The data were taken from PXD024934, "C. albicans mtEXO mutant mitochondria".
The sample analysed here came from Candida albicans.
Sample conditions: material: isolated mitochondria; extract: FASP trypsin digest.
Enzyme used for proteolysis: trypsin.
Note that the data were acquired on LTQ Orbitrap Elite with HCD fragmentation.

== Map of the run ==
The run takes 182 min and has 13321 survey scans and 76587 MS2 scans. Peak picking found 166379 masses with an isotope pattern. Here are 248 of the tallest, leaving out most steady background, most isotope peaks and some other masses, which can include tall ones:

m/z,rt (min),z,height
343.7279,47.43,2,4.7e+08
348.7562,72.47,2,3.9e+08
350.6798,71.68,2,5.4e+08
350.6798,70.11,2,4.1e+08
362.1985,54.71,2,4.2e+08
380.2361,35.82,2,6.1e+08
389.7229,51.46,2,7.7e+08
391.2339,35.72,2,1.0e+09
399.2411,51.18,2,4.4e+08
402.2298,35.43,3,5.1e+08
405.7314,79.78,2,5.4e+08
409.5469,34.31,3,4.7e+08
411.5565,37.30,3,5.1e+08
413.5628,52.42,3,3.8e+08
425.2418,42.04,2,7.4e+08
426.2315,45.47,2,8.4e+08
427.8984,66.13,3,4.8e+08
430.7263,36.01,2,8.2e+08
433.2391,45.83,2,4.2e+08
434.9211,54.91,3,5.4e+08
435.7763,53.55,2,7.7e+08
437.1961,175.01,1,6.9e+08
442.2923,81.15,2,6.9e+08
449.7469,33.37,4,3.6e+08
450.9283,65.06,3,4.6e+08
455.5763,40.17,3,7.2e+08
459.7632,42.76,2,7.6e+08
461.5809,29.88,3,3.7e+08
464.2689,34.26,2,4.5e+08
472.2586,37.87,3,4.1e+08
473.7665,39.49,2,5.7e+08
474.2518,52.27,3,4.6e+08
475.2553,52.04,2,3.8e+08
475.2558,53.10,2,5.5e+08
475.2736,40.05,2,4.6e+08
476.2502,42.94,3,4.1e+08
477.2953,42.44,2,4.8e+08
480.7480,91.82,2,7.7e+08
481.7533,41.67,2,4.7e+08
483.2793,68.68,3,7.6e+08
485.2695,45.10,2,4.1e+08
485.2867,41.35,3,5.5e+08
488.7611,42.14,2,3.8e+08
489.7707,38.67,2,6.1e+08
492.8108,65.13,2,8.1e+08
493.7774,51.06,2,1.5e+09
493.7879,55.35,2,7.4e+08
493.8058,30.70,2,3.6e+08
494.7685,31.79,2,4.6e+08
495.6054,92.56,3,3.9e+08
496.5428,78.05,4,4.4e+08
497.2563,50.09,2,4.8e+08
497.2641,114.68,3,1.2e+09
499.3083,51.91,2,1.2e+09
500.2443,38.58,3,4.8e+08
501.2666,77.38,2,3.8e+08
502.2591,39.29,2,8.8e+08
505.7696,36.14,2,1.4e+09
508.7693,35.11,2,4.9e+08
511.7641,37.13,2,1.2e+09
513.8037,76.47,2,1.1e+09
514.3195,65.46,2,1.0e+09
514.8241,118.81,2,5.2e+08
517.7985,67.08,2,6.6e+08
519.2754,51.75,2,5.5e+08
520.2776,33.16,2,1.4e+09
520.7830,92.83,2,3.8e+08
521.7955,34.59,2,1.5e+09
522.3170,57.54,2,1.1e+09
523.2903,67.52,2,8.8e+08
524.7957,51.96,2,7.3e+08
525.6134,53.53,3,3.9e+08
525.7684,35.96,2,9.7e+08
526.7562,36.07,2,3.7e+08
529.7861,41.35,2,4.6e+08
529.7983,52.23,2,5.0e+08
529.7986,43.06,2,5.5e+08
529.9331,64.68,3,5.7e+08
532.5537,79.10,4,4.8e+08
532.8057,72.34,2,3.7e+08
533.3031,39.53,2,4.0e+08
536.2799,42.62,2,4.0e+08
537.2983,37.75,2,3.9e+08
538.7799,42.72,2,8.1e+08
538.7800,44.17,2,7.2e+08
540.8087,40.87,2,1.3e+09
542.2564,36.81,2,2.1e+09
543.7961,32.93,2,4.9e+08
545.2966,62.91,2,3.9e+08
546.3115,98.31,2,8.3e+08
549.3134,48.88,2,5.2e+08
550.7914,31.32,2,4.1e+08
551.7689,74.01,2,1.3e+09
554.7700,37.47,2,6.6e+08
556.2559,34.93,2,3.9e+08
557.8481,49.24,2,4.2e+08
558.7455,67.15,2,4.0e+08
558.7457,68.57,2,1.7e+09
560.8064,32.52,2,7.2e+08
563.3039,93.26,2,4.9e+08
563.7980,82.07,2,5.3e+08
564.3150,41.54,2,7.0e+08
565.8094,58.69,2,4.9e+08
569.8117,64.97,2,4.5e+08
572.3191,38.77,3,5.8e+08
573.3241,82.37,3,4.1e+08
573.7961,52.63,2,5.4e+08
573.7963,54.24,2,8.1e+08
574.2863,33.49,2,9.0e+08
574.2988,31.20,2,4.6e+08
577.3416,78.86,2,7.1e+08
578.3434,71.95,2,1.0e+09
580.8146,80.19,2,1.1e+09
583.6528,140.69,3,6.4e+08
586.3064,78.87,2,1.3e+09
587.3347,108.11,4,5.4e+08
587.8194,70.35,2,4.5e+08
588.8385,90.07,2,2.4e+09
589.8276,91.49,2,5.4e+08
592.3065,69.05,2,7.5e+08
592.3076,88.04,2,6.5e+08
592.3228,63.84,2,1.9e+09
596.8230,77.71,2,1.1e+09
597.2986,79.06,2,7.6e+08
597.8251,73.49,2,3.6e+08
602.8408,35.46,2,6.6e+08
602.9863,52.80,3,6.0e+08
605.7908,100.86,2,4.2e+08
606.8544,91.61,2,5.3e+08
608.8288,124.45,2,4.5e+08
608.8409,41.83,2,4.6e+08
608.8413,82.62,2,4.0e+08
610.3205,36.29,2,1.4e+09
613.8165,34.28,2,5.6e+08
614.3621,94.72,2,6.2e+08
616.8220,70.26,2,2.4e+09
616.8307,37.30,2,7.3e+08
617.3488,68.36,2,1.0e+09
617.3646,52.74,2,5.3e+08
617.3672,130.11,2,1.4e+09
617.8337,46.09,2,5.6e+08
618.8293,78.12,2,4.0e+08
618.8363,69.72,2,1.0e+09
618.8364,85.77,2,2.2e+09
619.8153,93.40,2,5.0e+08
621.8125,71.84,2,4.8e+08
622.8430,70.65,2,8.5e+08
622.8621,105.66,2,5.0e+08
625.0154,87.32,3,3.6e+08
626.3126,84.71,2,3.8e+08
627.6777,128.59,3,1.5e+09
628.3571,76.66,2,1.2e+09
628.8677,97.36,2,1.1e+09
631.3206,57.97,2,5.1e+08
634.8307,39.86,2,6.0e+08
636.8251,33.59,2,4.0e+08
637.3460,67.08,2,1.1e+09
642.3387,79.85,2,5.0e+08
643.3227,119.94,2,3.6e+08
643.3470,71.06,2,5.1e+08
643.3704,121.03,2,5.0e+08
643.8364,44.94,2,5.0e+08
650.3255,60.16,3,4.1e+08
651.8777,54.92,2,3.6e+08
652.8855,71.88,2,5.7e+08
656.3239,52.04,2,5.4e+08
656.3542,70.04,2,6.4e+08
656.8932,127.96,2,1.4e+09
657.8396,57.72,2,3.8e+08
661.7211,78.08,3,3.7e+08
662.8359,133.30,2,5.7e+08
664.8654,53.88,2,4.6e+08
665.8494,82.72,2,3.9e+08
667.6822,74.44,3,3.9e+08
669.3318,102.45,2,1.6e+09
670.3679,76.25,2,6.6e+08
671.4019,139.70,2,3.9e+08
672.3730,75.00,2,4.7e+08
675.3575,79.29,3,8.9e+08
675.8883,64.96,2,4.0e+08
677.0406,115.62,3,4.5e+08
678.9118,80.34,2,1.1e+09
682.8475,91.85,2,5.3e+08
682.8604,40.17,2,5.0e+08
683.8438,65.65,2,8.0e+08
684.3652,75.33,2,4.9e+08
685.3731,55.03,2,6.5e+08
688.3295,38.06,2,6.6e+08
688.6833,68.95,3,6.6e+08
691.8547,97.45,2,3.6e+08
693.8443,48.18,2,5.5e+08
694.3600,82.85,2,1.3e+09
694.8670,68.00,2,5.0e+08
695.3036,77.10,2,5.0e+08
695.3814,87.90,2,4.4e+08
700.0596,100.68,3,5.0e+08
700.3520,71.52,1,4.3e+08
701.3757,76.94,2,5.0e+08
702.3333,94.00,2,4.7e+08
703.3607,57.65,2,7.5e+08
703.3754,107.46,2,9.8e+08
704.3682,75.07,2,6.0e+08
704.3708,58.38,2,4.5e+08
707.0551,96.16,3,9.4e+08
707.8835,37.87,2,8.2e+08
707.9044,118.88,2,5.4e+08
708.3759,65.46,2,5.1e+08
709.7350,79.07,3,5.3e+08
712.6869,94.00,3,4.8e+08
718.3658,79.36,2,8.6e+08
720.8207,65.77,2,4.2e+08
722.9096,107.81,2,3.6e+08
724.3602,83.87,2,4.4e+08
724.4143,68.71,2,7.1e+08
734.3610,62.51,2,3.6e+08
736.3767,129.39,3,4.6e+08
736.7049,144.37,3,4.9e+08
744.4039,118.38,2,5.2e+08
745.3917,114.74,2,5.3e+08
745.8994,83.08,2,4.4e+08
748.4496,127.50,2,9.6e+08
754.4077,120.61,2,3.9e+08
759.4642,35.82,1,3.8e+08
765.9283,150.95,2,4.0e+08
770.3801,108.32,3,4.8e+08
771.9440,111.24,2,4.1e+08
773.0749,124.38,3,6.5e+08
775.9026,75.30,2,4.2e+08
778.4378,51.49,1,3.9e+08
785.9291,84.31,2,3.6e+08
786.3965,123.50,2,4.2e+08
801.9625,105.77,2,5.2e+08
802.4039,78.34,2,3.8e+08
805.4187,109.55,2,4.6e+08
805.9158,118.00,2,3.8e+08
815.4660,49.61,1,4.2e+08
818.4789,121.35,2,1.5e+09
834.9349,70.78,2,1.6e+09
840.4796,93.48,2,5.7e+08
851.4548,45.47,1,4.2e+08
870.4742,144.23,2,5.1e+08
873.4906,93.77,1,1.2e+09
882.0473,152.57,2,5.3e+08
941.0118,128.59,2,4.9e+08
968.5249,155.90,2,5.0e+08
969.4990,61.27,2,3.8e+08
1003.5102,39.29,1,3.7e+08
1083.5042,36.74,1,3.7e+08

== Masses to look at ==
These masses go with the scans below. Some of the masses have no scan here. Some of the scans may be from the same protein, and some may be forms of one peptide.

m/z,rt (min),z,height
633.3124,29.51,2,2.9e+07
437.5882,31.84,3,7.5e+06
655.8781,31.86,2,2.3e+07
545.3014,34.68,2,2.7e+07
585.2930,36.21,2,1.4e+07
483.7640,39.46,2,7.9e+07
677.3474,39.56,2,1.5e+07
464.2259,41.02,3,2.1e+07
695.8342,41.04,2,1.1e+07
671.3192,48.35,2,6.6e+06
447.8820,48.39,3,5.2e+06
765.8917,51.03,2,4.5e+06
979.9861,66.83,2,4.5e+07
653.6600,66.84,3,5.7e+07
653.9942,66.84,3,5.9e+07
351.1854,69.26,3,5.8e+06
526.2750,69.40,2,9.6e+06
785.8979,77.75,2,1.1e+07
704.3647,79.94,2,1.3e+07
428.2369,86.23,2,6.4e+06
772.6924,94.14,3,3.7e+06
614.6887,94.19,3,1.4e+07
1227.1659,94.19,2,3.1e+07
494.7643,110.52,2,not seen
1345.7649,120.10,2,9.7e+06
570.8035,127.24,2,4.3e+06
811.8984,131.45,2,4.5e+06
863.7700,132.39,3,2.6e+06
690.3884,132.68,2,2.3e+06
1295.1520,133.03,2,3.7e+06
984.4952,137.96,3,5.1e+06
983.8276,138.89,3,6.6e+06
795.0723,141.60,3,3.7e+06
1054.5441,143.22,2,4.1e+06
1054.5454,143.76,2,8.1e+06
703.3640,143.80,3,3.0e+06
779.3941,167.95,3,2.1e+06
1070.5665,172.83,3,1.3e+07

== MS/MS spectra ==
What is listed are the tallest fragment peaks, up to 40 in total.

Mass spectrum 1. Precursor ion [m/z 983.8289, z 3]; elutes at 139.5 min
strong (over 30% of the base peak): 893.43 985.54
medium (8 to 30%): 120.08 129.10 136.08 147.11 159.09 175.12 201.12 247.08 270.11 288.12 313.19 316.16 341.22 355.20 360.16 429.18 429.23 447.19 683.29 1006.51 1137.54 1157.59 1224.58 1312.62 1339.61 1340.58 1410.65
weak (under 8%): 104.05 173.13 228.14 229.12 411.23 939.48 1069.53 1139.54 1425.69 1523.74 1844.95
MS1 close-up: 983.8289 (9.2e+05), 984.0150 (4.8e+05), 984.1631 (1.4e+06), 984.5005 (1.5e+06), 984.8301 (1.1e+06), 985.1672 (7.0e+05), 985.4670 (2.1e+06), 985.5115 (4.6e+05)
Peptide call: EGTIWEGAVYPVTLEFPDEYPSKPPK (low)
From: SUMO-conjugating enzyme UBC9 (UBC9, Q5A339), if the peptide is right
Interpreted peaks: 120.08 (imm(F)) | 129.10 (y1-H2O) | 136.08 (imm(Y)) | 147.11 (y1) | 159.09 (imm(W)) | 270.11 (b3-H2O) | 288.12 (b3) | 341.22 (y3) | 1157.59 (y10)

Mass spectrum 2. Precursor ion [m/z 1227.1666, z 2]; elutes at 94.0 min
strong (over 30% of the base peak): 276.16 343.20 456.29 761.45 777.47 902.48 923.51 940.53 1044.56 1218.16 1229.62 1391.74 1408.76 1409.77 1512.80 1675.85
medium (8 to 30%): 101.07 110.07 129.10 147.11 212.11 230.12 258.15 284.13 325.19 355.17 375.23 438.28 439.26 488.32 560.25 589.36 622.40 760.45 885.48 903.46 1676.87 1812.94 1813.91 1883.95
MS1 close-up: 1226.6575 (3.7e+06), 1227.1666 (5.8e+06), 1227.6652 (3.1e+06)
Peptide call: QTILIAHYPSGVQPGEATTLVEK picked at isotope +1 (high)
From: Profilin (PFY1, P53696)
Interpreted peaks: 101.07 (a1) | 110.07 (imm(H)) | 129.10 (y1-H2O) | 147.11 (y1) | 212.11 (b2-H2O) | 230.12 (b2) | 258.15 (y2-H2O) | 276.16 (y2) | 284.13 (PGE internal) | 325.19 (b3-H2O) | 343.20 (b3) | 355.17 (PGEA internal) | 375.23 (y3) | 438.28 (b4-H2O) | 439.26 (b4-NH3) | 456.29 (b4) | 488.32 (y4) | 589.36 (y5) | 622.40 (b6-H2O) | 760.45 (b7-NH3) | 761.45 (y7) | 777.47 (b7) | 923.51 (b8-NH3) | 940.53 (b8) | 1044.56 (y10) | 1218.16 (precursor-NH3(2+)) | 1391.74 (b13-NH3) | 1408.76 (b13) | 1409.77 (b13 iso1) | 1512.80 (y15) | 1675.85 (y16) | 1812.94 (y17) | 1883.95 (y18)

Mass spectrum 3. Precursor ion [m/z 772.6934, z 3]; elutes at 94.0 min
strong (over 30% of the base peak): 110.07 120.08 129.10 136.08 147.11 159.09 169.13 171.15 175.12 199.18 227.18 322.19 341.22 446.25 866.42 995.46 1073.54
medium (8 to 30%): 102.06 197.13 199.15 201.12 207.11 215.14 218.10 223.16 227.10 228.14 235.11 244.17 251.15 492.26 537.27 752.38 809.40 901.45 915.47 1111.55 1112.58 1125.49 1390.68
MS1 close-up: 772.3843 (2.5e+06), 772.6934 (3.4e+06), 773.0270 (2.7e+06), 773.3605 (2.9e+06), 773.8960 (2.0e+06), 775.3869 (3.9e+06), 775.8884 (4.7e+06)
Peptide call: WC[Carbamidomethyl]NLHIDEGPVEGGPYGPYR (fairly high)
From: Glutamate--tRNA ligase, mitochondrial (CAALFM_CR03110WA, A0A1D8PSE8)
Interpreted peaks: 102.06 (imm(E)) | 110.07 (imm(H)) | 136.08 (imm(Y)) | 159.09 (imm(W)) | 175.12 (y1) | 492.26 (y4) | 537.27 (PVEGGP internal) | 752.38 (y6) | 809.40 (y7) | 866.42 (y8) | 995.46 (y9) | 1125.49 (b9)

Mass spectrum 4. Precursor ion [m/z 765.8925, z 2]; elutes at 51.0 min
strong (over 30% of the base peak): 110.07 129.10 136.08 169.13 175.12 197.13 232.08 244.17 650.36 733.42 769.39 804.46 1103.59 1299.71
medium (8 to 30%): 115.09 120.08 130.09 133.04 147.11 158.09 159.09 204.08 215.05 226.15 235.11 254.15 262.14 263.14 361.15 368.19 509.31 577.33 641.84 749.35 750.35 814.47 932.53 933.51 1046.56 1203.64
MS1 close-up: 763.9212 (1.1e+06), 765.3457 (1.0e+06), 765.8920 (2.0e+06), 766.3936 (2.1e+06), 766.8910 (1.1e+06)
Peptide call: AC[Carbamidomethyl]PVGNQAGVTTSLR (high)
From: RNA-binding GTPase (CAALFM_C406210CA, A0A1D8PMJ1)
Interpreted peaks: 133.04 (imm(C(cam))) | 158.09 (y1-NH3) | 169.13 (PV-CO internal) | 175.12 (y1) | 197.13 (PV internal) | 204.08 (a2) | 232.08 (b2) | 254.15 (PVG internal) | 368.19 (PVGN internal) | 577.33 (y5) | 641.84 (y13-NH3(2+)) | 650.36 (y13(2+)) | 733.42 (y7) | 804.46 (y8) | 932.53 (y9) | 1046.56 (y10) | 1103.59 (y11) | 1299.71 (y13)

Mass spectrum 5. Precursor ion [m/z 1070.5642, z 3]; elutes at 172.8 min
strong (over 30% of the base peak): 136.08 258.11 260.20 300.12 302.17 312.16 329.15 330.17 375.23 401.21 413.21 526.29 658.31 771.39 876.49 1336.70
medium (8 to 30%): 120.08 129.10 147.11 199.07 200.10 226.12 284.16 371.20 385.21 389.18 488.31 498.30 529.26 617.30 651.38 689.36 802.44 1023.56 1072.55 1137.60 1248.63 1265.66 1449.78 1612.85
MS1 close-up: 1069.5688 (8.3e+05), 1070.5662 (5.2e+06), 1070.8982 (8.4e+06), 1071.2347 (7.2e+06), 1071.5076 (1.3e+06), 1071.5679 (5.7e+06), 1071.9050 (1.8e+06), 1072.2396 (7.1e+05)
Peptide call: [Acetyl]-SSIAQELSTLPSDLIYLAQNFPQYIDLK (high)
From: Phosphatidyl-N-methylethanolamine N-methyltransferase (OPI3, A0A1D8PKM5)
Interpreted peaks: 120.08 (imm(F)) | 129.10 (y1-H2O) | 136.08 (imm(Y)) | 147.11 (y1) | 199.07 (b2-H2O) | 200.10 (AQ internal) | 226.12 (PQ internal) | 258.11 (QE internal) | 260.20 (y2) | 300.12 (PSD internal) | 302.17 (a3) | 312.16 (b3-H2O) | 329.15 (AQE internal) | 330.17 (b3) | 371.20 (QEL internal) | 375.23 (y3) | 389.18 (PQY internal) | 401.21 (b4) | 413.21 (LPSD internal) | 488.31 (y4) | 526.29 (PSDLI internal) | 529.26 (b5) | 617.30 (PQYID internal) | 651.38 (y5) | 658.31 (b6) | 689.36 (PSDLIY internal) | 771.39 (b7) | 876.49 (y7) | 1023.56 (y8) | 1137.60 (y9) | 1248.63 (y10-NH3) | 1265.66 (y10) | 1336.70 (y11) | 1449.78 (y12) | 1612.85 (y13)

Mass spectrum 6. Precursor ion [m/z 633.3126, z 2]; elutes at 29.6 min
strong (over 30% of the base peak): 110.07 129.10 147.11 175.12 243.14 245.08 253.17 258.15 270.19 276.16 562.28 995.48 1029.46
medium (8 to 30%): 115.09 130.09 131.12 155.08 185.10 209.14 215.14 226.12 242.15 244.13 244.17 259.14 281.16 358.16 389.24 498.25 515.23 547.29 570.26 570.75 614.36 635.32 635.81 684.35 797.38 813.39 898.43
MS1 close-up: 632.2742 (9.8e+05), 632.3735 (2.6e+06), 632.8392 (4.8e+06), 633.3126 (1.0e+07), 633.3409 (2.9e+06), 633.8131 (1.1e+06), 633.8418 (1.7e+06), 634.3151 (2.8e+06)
Peptide call: AAPGATNSTSFNK (fairly high)
From: RNA-binding GTPase (CAALFM_C406210CA, A0A1D8PMJ1)
Interpreted peaks: 115.09 (a2) | 129.10 (y1-H2O) | 130.09 (y1-NH3) | 147.11 (y1) | 562.28 (y11(2+)) | 797.38 (y7) | 898.43 (y8)

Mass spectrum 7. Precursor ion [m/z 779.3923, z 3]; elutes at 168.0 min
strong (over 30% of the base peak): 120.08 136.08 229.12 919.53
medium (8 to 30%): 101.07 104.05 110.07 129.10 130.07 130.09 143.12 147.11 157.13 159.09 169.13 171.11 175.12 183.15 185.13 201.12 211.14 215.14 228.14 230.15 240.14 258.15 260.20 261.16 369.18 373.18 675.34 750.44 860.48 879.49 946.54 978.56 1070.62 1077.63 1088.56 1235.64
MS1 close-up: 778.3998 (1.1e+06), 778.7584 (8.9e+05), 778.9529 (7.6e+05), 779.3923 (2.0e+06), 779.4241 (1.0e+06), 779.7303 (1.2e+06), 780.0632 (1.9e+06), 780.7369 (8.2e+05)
Peptide call: WAGFESNNFVNPILEEITQK (low)
From: Importin N-terminal domain-containing protein (CAALFM_C202720WA, A0A1D8PGN9), if the peptide is right
Interpreted peaks: 101.07 (imm(Q)) | 120.08 (imm(F)) | 129.10 (y1-H2O) | 130.09 (y1-NH3) | 147.11 (y1) | 159.09 (imm(W)) | 258.15 (y2-NH3) | 860.48 (y7) | 1070.62 (y9)

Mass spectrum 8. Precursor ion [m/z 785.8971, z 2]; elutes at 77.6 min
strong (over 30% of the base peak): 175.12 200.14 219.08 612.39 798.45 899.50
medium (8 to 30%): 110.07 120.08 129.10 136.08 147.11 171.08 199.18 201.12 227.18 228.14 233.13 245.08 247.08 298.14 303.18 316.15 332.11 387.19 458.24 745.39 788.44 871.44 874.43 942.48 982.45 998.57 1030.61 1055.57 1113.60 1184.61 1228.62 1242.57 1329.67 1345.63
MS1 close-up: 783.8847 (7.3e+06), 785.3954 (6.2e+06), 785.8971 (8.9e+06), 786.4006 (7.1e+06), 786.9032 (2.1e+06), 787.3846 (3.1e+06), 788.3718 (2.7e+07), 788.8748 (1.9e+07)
Peptide call: DSLAELAANSSHLSR (fairly high)
From: Glutamate--tRNA ligase, mitochondrial (CAALFM_CR03110WA, A0A1D8PSE8)
Interpreted peaks: 110.07 (imm(H)) | 175.12 (y1) | 298.14 (b3-H2O) | 316.15 (b3) | 387.19 (b4) | 871.44 (y8) | 942.48 (y9) | 1055.57 (y10) | 1184.61 (y11)

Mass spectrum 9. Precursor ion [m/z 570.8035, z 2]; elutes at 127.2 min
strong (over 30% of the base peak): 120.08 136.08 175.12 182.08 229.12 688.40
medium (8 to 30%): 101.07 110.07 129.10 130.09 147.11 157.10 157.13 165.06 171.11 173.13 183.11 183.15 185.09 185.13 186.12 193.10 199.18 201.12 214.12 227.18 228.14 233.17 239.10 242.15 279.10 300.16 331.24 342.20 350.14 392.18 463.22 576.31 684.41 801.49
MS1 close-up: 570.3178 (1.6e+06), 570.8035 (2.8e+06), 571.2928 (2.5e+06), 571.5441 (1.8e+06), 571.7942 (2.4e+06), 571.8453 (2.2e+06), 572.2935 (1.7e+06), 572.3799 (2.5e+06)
Peptide call: LADYLINVGY (high)
From: Profilin (PFY1, P53696)
Interpreted peaks: 136.08 (imm(Y)) | 157.13 (a2) | 182.08 (y1) | 185.13 (b2) | 239.10 (y2) | 300.16 (b3) | 350.14 (ADY internal) | 392.18 (DYL internal) | 463.22 (b4) | 576.31 (b5)

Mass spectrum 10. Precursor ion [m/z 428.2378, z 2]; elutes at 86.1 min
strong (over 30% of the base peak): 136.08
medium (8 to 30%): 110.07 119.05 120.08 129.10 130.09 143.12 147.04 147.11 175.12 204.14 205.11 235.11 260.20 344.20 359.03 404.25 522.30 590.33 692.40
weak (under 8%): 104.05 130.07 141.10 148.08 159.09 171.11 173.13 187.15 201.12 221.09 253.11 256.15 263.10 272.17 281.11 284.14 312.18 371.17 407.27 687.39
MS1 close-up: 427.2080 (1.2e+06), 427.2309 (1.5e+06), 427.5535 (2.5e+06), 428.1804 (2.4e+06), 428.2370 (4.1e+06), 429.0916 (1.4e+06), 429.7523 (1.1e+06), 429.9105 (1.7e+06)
Peptide call: YMRSGIK picked at isotope +1 (very low)
Interpreted peaks: 104.05 (imm(M)) | 129.10 (y1-H2O) | 130.09 (y1-NH3) | 136.08 (imm(Y)) | 147.11 (y1) | 260.20 (y2) | 404.25 (y4)

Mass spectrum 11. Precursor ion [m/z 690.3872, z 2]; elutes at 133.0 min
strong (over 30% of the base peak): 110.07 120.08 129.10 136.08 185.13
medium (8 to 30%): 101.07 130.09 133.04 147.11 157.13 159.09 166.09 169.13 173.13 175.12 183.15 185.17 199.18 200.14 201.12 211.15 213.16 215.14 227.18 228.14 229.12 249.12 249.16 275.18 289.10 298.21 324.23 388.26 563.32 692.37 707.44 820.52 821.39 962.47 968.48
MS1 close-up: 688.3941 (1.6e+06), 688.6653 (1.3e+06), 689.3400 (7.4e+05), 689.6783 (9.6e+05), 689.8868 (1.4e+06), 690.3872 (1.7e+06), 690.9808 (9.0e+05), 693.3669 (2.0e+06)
Peptide call: IALLFEEPFTAK picked at isotope +1 (high)
From: Phosphatidyl-N-methylethanolamine N-methyltransferase (OPI3, A0A1D8PKM5)
Interpreted peaks: 120.08 (imm(F)) | 129.10 (y1-H2O) | 130.09 (y1-NH3) | 147.11 (y1) | 157.13 (a2) | 185.13 (b2) | 200.14 (y2-H2O) | 201.12 (y2-NH3) | 298.21 (b3) | 563.32 (y5) | 692.37 (y6) | 968.48 (y8)

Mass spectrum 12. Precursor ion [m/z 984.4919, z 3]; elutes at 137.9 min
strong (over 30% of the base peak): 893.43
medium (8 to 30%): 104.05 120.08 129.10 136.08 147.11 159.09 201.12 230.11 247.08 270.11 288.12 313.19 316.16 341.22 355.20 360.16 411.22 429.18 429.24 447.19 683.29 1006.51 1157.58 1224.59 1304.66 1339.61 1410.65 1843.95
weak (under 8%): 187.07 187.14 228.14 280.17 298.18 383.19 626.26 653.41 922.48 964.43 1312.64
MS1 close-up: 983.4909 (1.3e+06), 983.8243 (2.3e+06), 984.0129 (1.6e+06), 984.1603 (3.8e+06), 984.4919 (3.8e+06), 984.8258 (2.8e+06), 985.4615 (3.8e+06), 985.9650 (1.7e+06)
Peptide call: EGTIWEGAVYPVTLEFPDEYPSKPPK picked at isotope +2 (fairly high)
From: SUMO-conjugating enzyme UBC9 (UBC9, Q5A339)
Interpreted peaks: 120.08 (imm(F)) | 129.10 (y1-H2O) | 136.08 (imm(Y)) | 147.11 (y1) | 159.09 (imm(W)) | 187.07 (b2) | 228.14 (GAV internal) | 270.11 (b3-H2O) | 280.17 (PVT-H2O internal) | 288.12 (b3) | 298.18 (PVT internal) | 313.19 (PSK internal) | 341.22 (y3) | 360.16 (FPD internal) | 383.19 (b4-H2O) | 922.48 (y16(2+)) | 1157.58 (y10) | 1304.66 (y11) | 1843.95 (y16)

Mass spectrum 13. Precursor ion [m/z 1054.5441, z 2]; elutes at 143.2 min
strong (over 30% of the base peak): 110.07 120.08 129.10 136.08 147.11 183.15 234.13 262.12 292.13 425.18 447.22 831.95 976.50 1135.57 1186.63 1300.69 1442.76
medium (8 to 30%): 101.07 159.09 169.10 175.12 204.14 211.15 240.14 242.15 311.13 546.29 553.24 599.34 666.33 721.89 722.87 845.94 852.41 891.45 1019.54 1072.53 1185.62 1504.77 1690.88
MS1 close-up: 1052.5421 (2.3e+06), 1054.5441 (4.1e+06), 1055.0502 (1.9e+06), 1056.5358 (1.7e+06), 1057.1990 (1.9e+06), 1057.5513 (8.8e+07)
Peptide call: NFYQLPPLPSSDLNEFVK (fairly high)
From: RNA-binding GTPase (CAALFM_C406210CA, A0A1D8PMJ1)
Interpreted peaks: 101.07 (imm(Q)) | 120.08 (imm(F)) | 129.10 (y1-H2O) | 136.08 (imm(Y)) | 147.11 (y1) | 183.15 (LP-CO internal) | 211.15 (LP internal) | 234.13 (a2) | 242.15 (QL internal) | 262.12 (b2) | 292.13 (YQ internal) | 425.18 (b3) | 553.24 (b4) | 666.33 (b5) | 721.89 (y13(2+)) | 1135.57 (y10) | 1442.76 (y13)

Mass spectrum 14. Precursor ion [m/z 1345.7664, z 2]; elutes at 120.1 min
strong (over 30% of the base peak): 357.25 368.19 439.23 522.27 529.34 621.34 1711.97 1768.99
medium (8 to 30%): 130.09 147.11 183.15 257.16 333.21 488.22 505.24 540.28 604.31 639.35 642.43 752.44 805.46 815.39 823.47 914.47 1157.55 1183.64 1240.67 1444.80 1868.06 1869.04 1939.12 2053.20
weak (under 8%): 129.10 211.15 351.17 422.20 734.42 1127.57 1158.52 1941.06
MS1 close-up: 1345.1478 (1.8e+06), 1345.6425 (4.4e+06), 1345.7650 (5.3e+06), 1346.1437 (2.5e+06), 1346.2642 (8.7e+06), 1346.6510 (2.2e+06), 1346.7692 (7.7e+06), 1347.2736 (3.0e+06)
Peptide call: no peptide assigned

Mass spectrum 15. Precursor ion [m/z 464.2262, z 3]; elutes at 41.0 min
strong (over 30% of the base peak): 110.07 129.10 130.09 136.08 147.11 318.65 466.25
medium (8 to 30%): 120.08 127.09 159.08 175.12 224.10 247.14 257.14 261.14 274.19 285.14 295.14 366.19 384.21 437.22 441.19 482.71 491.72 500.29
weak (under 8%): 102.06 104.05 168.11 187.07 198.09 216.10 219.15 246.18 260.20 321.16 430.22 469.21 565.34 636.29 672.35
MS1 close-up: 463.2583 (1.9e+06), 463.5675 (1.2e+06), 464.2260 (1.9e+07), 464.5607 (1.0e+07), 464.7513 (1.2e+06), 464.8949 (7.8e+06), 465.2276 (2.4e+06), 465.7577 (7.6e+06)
Peptide call: HFVHDMNTYVK (high)
From: SUMO-conjugating enzyme UBC9 (UBC9, Q5A339)
Interpreted peaks: 104.05 (imm(M)) | 110.07 (imm(H)) | 120.08 (imm(F)) | 129.10 (y1-H2O) | 130.09 (y1-NH3) | 136.08 (imm(Y)) | 147.11 (y1) | 198.09 (NT-H2O internal) | 216.10 (NT internal) | 246.18 (y2) | 247.14 (y4-NH3(2+)) | 257.14 (a2) | 261.14 (b4(2+)) | 285.14 (b2) | 318.65 (b5(2+)) | 366.19 (b3-H2O) | 441.19 (b7(2+)) | 482.71 (b8-H2O(2+)) | 491.72 (b8(2+))

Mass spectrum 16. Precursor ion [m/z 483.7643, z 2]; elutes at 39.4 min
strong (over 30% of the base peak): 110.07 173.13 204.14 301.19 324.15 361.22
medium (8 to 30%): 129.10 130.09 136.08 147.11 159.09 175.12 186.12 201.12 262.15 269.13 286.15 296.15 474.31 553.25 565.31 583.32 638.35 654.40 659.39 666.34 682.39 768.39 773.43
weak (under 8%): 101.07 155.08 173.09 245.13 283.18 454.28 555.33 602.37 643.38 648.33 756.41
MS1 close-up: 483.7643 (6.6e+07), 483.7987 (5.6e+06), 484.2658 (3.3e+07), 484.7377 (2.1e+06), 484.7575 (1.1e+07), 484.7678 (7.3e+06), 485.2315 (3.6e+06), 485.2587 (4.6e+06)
Peptide call: HWTAGIPGK (high)
From: SUMO-conjugating enzyme UBC9 (UBC9, Q5A339)
Interpreted peaks: 110.07 (imm(H)) | 129.10 (y1-H2O) | 130.09 (y1-NH3) | 147.11 (y1) | 155.08 (PG internal) | 159.09 (imm(W)) | 173.09 (TA internal) | 186.12 (y2-H2O) | 204.14 (y2) | 296.15 (a2) | 301.19 (y3) | 324.15 (b2) | 553.25 (b5) | 638.35 (a6) | 643.38 (y7) | 648.33 (b6-H2O) | 666.34 (b6)

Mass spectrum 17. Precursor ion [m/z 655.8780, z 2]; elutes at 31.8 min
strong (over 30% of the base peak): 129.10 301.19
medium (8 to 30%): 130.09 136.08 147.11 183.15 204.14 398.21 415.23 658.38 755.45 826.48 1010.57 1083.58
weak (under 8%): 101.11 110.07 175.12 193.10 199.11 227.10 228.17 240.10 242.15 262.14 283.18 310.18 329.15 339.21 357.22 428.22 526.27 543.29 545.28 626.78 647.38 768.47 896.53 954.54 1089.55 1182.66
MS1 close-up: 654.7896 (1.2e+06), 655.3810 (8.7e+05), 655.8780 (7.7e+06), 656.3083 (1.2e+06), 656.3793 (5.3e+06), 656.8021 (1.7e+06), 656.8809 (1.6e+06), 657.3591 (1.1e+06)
Peptide call: KVEQAVLQNPGK (high)
From: RNA-binding GTPase (CAALFM_C406210CA, A0A1D8PMJ1)
Interpreted peaks: 101.11 (a1) | 129.10 (y1-H2O) | 130.09 (y1-NH3) | 147.11 (y1) | 204.14 (y2) | 228.17 (b2) | 242.15 (LQ internal) | 283.18 (y3-H2O) | 301.19 (y3) | 329.15 (EQA internal) | 339.21 (b3-H2O) | 357.22 (b3) | 398.21 (y4-NH3) | 415.23 (y4) | 428.22 (VEQA internal) | 543.29 (y5) | 755.45 (y7) | 768.47 (b7) | 826.48 (y8) | 896.53 (b8) | 954.54 (y9) | 1010.57 (b9) | 1083.58 (y10) | 1182.66 (y11)

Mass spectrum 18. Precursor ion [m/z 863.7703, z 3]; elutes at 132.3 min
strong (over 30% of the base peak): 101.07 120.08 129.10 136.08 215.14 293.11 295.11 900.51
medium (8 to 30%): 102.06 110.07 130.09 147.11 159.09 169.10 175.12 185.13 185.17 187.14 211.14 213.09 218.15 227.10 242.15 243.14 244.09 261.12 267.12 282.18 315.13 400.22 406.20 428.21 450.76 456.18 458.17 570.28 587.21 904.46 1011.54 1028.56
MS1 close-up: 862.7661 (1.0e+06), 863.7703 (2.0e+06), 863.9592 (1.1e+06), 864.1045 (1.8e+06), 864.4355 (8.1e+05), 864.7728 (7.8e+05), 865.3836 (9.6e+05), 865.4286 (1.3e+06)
Peptide call: AGDALWAQSGSFELQQPEITEIAK (fairly high)
From: Profilin (PFY1, P53696)
Interpreted peaks: 101.07 (a2) | 102.06 (imm(E)) | 120.08 (imm(F)) | 129.10 (y1-H2O) | 130.09 (y1-NH3) | 147.11 (y1) | 159.09 (imm(W)) | 218.15 (y2) | 244.09 (b3) | 315.13 (b4) | 400.22 (a5) | 428.21 (b5) | 450.76 (y8(2+)) | 570.28 (PEITE internal) | 900.51 (y8) | 1011.54 (y9-NH3) | 1028.56 (y9)

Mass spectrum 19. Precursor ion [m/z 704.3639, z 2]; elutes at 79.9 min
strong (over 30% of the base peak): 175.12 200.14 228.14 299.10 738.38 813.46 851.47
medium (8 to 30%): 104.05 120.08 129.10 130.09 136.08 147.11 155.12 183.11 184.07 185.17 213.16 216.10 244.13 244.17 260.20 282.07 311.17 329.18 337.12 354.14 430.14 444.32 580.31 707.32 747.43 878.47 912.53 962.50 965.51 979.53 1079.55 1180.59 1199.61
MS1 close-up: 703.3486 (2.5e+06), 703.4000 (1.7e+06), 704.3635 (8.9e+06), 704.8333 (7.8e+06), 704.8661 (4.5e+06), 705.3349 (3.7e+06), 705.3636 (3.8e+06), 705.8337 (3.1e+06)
Peptide call: NLTNSMTSDALLK (high)
From: RNA-binding GTPase (CAALFM_C406210CA, A0A1D8PMJ1)
Interpreted peaks: 104.05 (imm(M)) | 129.10 (y1-H2O) | 130.09 (y1-NH3) | 147.11 (y1) | 200.14 (a2) | 228.14 (b2) | 260.20 (y2) | 311.17 (b3-H2O) | 329.18 (b3) | 444.32 (y4) | 747.43 (y7) | 878.47 (y8) | 965.51 (y9) | 1079.55 (y10) | 1180.59 (y11)

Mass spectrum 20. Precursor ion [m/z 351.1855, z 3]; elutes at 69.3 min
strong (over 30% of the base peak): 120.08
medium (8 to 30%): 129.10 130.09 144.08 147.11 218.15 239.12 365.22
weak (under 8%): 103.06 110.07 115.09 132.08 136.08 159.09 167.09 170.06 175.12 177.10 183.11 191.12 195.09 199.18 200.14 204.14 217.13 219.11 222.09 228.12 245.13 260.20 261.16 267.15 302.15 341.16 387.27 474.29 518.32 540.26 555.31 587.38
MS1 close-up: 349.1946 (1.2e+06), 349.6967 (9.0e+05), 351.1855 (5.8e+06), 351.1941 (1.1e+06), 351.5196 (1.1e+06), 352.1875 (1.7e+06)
Peptide call: THPFGFFAK (high)
From: SUMO-conjugating enzyme UBC9 (UBC9, Q5A339)
Interpreted peaks: 110.07 (imm(H)) | 120.08 (imm(F)) | 129.10 (y1-H2O) | 130.09 (y1-NH3) | 147.11 (y1) | 183.11 (y3(2+)) | 191.12 (FA-CO internal) | 200.14 (y2-H2O) | 217.13 (PF-CO internal) | 218.15 (y2) | 219.11 (FA internal) | 239.12 (b2) | 245.13 (PF internal) | 302.15 (PFG internal) | 365.22 (y3) | 540.26 (b5)

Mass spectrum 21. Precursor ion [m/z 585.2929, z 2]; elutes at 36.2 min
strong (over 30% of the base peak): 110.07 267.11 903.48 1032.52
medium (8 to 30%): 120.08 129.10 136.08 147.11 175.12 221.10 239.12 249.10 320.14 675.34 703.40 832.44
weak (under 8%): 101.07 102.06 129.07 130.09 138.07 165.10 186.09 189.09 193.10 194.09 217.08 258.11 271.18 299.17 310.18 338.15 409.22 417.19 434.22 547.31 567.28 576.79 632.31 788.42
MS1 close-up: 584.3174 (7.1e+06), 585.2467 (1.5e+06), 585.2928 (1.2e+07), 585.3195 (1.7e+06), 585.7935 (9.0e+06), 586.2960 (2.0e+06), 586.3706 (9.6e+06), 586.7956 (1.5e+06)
Peptide call: HEAEGVIC[Carbamidomethyl]VR (high)
From: Profilin (PFY1, P53696)
Interpreted peaks: 102.06 (imm(E)) | 110.07 (imm(H)) | 175.12 (y1) | 239.12 (a2) | 249.10 (b2-H2O) | 258.11 (AEG internal) | 267.11 (b2) | 320.14 (b3-H2O) | 338.15 (b3) | 417.19 (y3-NH3) | 434.22 (y3) | 547.31 (y4) | 703.40 (y6) | 832.44 (y7) | 903.48 (y8) | 1032.52 (y9)

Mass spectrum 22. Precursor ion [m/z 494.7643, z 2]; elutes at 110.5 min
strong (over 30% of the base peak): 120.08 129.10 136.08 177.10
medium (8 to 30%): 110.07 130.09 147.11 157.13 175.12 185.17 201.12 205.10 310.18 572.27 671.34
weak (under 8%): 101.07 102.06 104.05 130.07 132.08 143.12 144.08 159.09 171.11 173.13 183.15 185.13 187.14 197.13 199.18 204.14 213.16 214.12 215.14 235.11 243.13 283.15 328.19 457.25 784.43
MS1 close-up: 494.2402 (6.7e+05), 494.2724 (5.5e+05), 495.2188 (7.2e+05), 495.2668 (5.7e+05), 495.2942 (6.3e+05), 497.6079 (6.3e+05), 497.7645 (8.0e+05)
Peptide call: GFLVDFYK (high)
From: Importin N-terminal domain-containing protein (CAALFM_C202720WA, A0A1D8PGN9)
Interpreted peaks: 120.08 (imm(F)) | 129.10 (y1-H2O) | 130.09 (y1-NH3) | 136.08 (imm(Y)) | 147.11 (y1) | 177.10 (a2) | 185.17 (LV-CO internal) | 205.10 (b2) | 213.16 (LV internal) | 310.18 (y2) | 328.19 (LVD internal) | 457.25 (y3) | 572.27 (y4) | 671.34 (y5) | 784.43 (y6)

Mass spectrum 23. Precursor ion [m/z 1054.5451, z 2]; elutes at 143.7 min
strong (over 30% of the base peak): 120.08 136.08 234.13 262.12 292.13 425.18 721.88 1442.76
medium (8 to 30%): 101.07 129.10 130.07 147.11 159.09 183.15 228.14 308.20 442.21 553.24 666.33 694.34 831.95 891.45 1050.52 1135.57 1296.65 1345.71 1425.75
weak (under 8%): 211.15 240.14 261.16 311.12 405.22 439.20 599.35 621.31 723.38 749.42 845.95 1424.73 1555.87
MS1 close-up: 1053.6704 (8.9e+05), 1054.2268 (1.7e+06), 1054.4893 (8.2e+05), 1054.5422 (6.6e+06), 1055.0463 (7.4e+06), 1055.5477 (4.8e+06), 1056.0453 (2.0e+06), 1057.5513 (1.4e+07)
The same precursor as scan 13. Recurring here: that scan's b2, b3, b4, b5, y1, y10, y13 and y13(2+).
Peptide call: NFYQLPPLPSSDLNEFVK (fairly high)
From: RNA-binding GTPase (CAALFM_C406210CA, A0A1D8PMJ1)
Interpreted peaks: 101.07 (imm(Q)) | 120.08 (imm(F)) | 129.10 (y1-H2O) | 136.08 (imm(Y)) | 147.11 (y1) | 183.15 (LP-CO internal) | 211.15 (LP internal) | 228.14 (LN internal) | 234.13 (a2) | 262.12 (b2) | 292.13 (YQ internal) | 308.20 (LPP internal) | 405.22 (YQL internal) | 425.18 (b3) | 439.20 (FYQ internal) | 553.24 (b4) | 666.33 (b5) | 721.88 (y13(2+)) | 749.42 (y6) | 1135.57 (y10) | 1345.71 (y12) | 1425.75 (y13-NH3) | 1442.76 (y13)

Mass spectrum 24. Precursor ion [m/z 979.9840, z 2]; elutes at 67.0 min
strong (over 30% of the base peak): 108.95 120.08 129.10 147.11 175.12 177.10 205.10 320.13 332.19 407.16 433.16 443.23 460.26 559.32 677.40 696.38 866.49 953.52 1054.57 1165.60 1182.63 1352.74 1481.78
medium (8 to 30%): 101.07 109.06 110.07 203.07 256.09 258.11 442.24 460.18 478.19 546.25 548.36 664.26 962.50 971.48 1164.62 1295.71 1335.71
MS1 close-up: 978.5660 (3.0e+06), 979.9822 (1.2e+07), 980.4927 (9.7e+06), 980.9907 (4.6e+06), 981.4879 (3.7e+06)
Peptide call: GFDSAEGLQTSGLHVQGQK (high)
From: Profilin (PFY1, P53696)
Interpreted peaks: 101.07 (imm(Q)) | 110.07 (imm(H)) | 120.08 (imm(F)) | 129.10 (y1-H2O) | 147.11 (y1) | 177.10 (a2) | 203.07 (DS internal) | 205.10 (b2) | 258.11 (AEG internal) | 320.13 (b3) | 332.19 (y3) | 407.16 (b4) | 442.24 (y4-H2O) | 443.23 (y4-NH3) | 460.18 (b5-H2O) | 460.26 (y4) | 478.19 (b5) | 559.32 (y5) | 664.26 (b7) | 696.38 (y6) | 866.49 (y8) | 953.52 (y9) | 971.48 (precursor-NH3(2+)) | 1054.57 (y10) | 1164.62 (y11-H2O) | 1165.60 (y11-NH3) | 1182.63 (y11) | 1295.71 (y12) | 1335.71 (y13-NH3) | 1352.74 (y13) | 1481.78 (y14)

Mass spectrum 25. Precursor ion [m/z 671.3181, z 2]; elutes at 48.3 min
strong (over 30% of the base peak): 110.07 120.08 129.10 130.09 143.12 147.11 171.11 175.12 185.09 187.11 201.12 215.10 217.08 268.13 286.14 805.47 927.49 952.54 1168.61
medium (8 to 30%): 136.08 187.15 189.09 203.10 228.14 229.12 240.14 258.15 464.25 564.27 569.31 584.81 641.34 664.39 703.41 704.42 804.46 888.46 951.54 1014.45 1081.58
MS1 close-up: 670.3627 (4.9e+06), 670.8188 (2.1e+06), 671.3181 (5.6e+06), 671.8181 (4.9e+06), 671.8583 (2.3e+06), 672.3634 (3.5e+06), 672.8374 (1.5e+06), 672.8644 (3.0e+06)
Peptide call: DVLEEDHIESR (fairly high)
From: Importin N-terminal domain-containing protein (CAALFM_C202720WA, A0A1D8PGN9)
Interpreted peaks: 110.07 (imm(H)) | 175.12 (y1) | 187.11 (a2) | 215.10 (b2) | 564.27 (y9(2+)) | 641.34 (y5) | 1014.45 (y8)

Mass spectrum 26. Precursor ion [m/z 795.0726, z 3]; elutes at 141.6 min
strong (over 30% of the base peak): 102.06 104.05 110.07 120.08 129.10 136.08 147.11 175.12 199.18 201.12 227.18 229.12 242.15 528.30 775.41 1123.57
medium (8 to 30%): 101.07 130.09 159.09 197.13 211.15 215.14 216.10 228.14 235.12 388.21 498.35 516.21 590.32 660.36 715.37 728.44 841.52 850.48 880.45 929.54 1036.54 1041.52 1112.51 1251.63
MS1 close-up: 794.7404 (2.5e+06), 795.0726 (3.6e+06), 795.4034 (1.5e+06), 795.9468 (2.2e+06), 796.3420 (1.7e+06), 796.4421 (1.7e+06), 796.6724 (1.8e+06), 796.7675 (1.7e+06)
Peptide call: KLESAEGLETLVEEYYPHFK picked at isotope +1 (low)
From: Glutamate--tRNA ligase, mitochondrial (CAALFM_CR03110WA, A0A1D8PSE8), if the peptide is right
Interpreted peaks: 102.06 (imm(E)) | 110.07 (imm(H)) | 120.08 (imm(F)) | 129.10 (y1-H2O) | 130.09 (y1-NH3) | 136.08 (imm(Y)) | 147.11 (y1) | 528.30 (y4) | 715.37 (b7) | 1041.52 (b10-NH3) | 1112.51 (y8)

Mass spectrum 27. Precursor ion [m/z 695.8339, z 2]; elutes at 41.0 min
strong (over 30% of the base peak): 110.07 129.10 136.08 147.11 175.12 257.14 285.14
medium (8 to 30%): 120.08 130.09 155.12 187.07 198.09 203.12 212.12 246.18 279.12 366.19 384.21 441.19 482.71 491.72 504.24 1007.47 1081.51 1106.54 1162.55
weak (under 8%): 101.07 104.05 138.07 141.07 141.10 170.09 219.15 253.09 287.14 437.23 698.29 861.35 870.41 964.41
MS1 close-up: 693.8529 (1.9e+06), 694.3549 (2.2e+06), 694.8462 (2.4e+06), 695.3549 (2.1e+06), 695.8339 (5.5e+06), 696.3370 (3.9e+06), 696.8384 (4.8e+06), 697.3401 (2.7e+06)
The same neutral mass as scan 15, in a different charge state and at about the same time. Shared peaks include that scan's b2, b7(2+), b8(2+), y1 and y2.
Peptide call: HFVHDMNTYVK (high)
From: SUMO-conjugating enzyme UBC9 (UBC9, Q5A339)
Interpreted peaks: 104.05 (imm(M)) | 110.07 (imm(H)) | 120.08 (imm(F)) | 129.10 (y1-H2O) | 130.09 (y1-NH3) | 136.08 (imm(Y)) | 147.11 (y1) | 246.18 (y2) | 253.09 (HD internal) | 257.14 (a2) | 285.14 (b2) | 366.19 (b3-H2O) | 384.21 (b3) | 441.19 (b7(2+)) | 482.71 (b8-H2O(2+)) | 491.72 (b8(2+)) | 504.24 (y8(2+)) | 870.41 (y7) | 964.41 (b8-H2O) | 1007.47 (y8) | 1106.54 (y9)

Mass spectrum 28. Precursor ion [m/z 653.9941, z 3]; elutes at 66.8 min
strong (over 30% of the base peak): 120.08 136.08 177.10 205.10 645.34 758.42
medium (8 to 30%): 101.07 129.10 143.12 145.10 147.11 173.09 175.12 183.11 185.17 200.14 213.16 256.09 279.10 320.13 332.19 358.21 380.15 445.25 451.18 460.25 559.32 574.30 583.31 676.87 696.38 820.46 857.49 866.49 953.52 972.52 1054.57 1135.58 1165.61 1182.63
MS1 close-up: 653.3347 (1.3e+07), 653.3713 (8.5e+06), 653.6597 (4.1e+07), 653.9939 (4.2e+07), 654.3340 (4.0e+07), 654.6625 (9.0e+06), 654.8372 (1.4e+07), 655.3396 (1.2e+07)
Peptide call: GFDSAEGLQTSGLHVQGQK picked at isotope +1 (high)
From: Profilin (PFY1, P53696)
Interpreted peaks: 101.07 (imm(Q)) | 120.08 (imm(F)) | 129.10 (y1-H2O) | 147.11 (y1) | 177.10 (a2) | 205.10 (b2) | 320.13 (b3) | 332.19 (y3) | 460.25 (y4) | 559.32 (y5) | 583.31 (y11-NH3(2+)) | 676.87 (y13(2+)) | 696.38 (y6) | 866.49 (y8) | 953.52 (y9) | 1054.57 (y10) | 1165.61 (y11-NH3) | 1182.63 (y11)

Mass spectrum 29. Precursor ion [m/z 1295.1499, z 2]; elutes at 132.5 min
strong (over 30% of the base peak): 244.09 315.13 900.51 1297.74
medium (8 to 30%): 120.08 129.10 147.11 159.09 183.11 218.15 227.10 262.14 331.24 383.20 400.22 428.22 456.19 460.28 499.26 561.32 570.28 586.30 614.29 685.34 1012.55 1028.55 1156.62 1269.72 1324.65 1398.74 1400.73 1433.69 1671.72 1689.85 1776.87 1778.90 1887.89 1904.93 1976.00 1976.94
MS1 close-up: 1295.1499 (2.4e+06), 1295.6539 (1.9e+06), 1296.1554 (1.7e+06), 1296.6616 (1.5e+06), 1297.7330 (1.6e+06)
Same neutral mass as scan 18, in a different charge state and at about the same time. The peaks in common include that scan's b3, b4, b5, y1, y2, y8 and y9.
Peptide call: AGDALWAQSGSFELQQPEITEIAK (high)
From: Profilin (PFY1, P53696)
Interpreted peaks: 120.08 (imm(F)) | 129.10 (y1-H2O) | 147.11 (y1) | 159.09 (imm(W)) | 218.15 (y2) | 227.10 (PE internal) | 244.09 (b3) | 315.13 (b4) | 331.24 (y3) | 400.22 (a5) | 428.22 (b5) | 460.28 (y4) | 499.26 (ELQQ internal) | 561.32 (y5) | 570.28 (PEITE internal) | 586.30 (a6) | 614.29 (b6) | 685.34 (b7) | 900.51 (y8) | 1028.55 (y9) | 1156.62 (y10) | 1269.72 (y11) | 1398.74 (y12) | 1433.69 (b14) | 1689.85 (y15) | 1904.93 (y17) | 1976.00 (y18)

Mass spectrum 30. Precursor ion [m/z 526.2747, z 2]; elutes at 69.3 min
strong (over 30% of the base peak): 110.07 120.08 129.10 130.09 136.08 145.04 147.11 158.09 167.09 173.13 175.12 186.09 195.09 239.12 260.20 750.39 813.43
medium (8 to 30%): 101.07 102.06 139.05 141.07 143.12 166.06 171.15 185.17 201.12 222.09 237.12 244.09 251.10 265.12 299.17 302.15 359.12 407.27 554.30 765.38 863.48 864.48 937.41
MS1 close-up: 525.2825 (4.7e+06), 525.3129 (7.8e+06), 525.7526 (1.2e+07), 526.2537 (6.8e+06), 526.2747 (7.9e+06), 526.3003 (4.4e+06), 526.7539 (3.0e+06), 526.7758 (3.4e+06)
Peptide call: THPFGFFAK (low)
From: SUMO-conjugating enzyme UBC9 (UBC9, Q5A339), if the peptide is right
Interpreted peaks: 110.07 (imm(H)) | 120.08 (imm(F)) | 129.10 (y1-H2O) | 130.09 (y1-NH3) | 147.11 (y1) | 201.12 (y2-NH3) | 239.12 (b2) | 302.15 (PFG internal) | 813.43 (y7)

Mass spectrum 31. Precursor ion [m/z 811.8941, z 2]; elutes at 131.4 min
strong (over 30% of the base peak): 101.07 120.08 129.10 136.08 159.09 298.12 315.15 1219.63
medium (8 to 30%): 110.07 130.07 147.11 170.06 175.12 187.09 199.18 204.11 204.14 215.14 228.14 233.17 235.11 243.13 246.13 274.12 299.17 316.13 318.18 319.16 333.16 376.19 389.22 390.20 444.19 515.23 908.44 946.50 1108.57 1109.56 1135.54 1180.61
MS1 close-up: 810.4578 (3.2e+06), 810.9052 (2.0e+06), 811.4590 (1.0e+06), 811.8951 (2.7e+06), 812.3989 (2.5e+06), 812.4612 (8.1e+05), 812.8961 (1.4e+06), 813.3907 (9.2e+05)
Peptide call: [Acetyl]-SWQAYTDNLIANGK (fairly high)
From: a variant or close relative of Profilin (PFY1, P53696)
Interpreted peaks: 101.07 (imm(Q)) | 129.10 (y1-H2O) | 136.08 (imm(Y)) | 147.11 (y1) | 159.09 (imm(W)) | 204.14 (y2) | 228.14 (NL internal) | 235.11 (AY internal) | 298.12 (b2-H2O) | 299.17 (IAN internal) | 315.15 (WQ internal) | 316.13 (b2) | 318.18 (y3) | 389.22 (y4) | 444.19 (b3) | 515.23 (b4) | 1108.57 (y10)

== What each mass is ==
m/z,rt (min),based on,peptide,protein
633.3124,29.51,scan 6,AAPGATNSTSFNK,RNA-binding GTPase (A0A1D8PMJ1)
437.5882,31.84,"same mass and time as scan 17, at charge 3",KVEQAVLQNPGK,RNA-binding GTPase (A0A1D8PMJ1)
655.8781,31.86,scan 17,KVEQAVLQNPGK,RNA-binding GTPase (A0A1D8PMJ1)
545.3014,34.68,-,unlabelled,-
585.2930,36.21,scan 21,HEAEGVIC[Carbamidomethyl]VR,PFY1
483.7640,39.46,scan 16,HWTAGIPGK,UBC9
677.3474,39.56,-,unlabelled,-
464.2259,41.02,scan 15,HFVHDMNTYVK,UBC9
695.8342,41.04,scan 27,HFVHDMNTYVK,UBC9
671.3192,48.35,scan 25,DVLEEDHIESR,Importin N-terminal domain-containing protein (A0A1D8PGN9)
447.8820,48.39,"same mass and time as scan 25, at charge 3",DVLEEDHIESR,Importin N-terminal domain-containing protein (A0A1D8PGN9)
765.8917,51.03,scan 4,AC[Carbamidomethyl]PVGNQAGVTTSLR,RNA-binding GTPase (A0A1D8PMJ1)
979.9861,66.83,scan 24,GFDSAEGLQTSGLHVQGQK,PFY1
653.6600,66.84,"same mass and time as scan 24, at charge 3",GFDSAEGLQTSGLHVQGQK,PFY1
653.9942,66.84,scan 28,GFDSAEGLQTSGLHVQGQK picked at isotope +1,PFY1
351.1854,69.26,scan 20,THPFGFFAK,UBC9
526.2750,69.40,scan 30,THPFGFFAK (only a guess),"UBC9, if the peptide is right"
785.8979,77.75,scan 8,DSLAELAANSSHLSR,"Glutamate--tRNA ligase, mitochondrial (A0A1D8PSE8)"
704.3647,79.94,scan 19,NLTNSMTSDALLK,RNA-binding GTPase (A0A1D8PMJ1)
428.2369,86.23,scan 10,YMRSGIK picked at isotope +1 (only a guess),-
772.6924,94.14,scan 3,WC[Carbamidomethyl]NLHIDEGPVEGGPYGPYR,"Glutamate--tRNA ligase, mitochondrial (A0A1D8PSE8)"
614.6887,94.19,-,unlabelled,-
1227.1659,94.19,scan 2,QTILIAHYPSGVQPGEATTLVEK picked at isotope +1,PFY1
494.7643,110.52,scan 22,GFLVDFYK,Importin N-terminal domain-containing protein (A0A1D8PGN9)
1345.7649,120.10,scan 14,unlabelled,-
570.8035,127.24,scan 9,LADYLINVGY,PFY1
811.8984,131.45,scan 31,[Acetyl]-SWQAYTDNLIANGK,a variant or close relative of PFY1
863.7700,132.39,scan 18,AGDALWAQSGSFELQQPEITEIAK,PFY1
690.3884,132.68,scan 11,IALLFEEPFTAK picked at isotope +1,OPI3
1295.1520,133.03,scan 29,AGDALWAQSGSFELQQPEITEIAK,PFY1
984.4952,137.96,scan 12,EGTIWEGAVYPVTLEFPDEYPSKPPK picked at isotope +2,UBC9
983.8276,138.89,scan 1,EGTIWEGAVYPVTLEFPDEYPSKPPK (uncertain),"UBC9, if the peptide is right"
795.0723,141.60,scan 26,KLESAEGLETLVEEYYPHFK picked at isotope +1 (uncertain),"Glutamate--tRNA ligase, mitochondrial (A0A1D8PSE8), if the peptide is right"
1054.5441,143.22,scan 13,NFYQLPPLPSSDLNEFVK,RNA-binding GTPase (A0A1D8PMJ1)
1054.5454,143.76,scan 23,NFYQLPPLPSSDLNEFVK,RNA-binding GTPase (A0A1D8PMJ1)
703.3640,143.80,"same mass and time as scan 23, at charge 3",NFYQLPPLPSSDLNEFVK,RNA-binding GTPase (A0A1D8PMJ1)
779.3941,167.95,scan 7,WAGFESNNFVNPILEEITQK (uncertain),"Importin N-terminal domain-containing protein (A0A1D8PGN9), if the peptide is right"
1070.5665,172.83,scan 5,[Acetyl]-SSIAQELSTLPSDLIYLAQNFPQYIDLK,OPI3

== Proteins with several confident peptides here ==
- Scans 2, 9, 18, 21, 24, 28, 29 and 31: 6 peptides of Profilin (PFY1, P53696) or of its close relatives.
- Scans 3 and 8: 2 peptides of Glutamate--tRNA ligase, mitochondrial (CAALFM_CR03110WA, A0A1D8PSE8). These scans cover residues 20-34 and 100-119 of its 509 residues. Scan 26 may belong here too.
- Scans 4, 6, 13, 17, 19 and 23: 5 peptides of RNA-binding GTPase (CAALFM_C406210CA, A0A1D8PMJ1). These scans cover residues 205-216, 251-276, 320-334 and 408-425 of its 526 residues.
- Scans 5 and 11: 2 peptides of Phosphatidyl-N-methylethanolamine N-methyltransferase (OPI3, A0A1D8PKM5). These scans cover residues 2-29 and 204-215 of its 225 residues.
- Scans 12, 15, 16, 20 and 27: 4 peptides of SUMO-conjugating enzyme UBC9 (UBC9, Q5A339). These scans cover residues 79-87, 100-134 and 196-206 of its 219 residues. Scans 1 and 30 may belong here too.
- Scans 22 and 25: 2 peptides of Importin N-terminal domain-containing protein (CAALFM_C202720WA, A0A1D8PGN9). These scans cover residues 248-258 and 835-842 of its 1002 residues. Scan 7 may belong here too.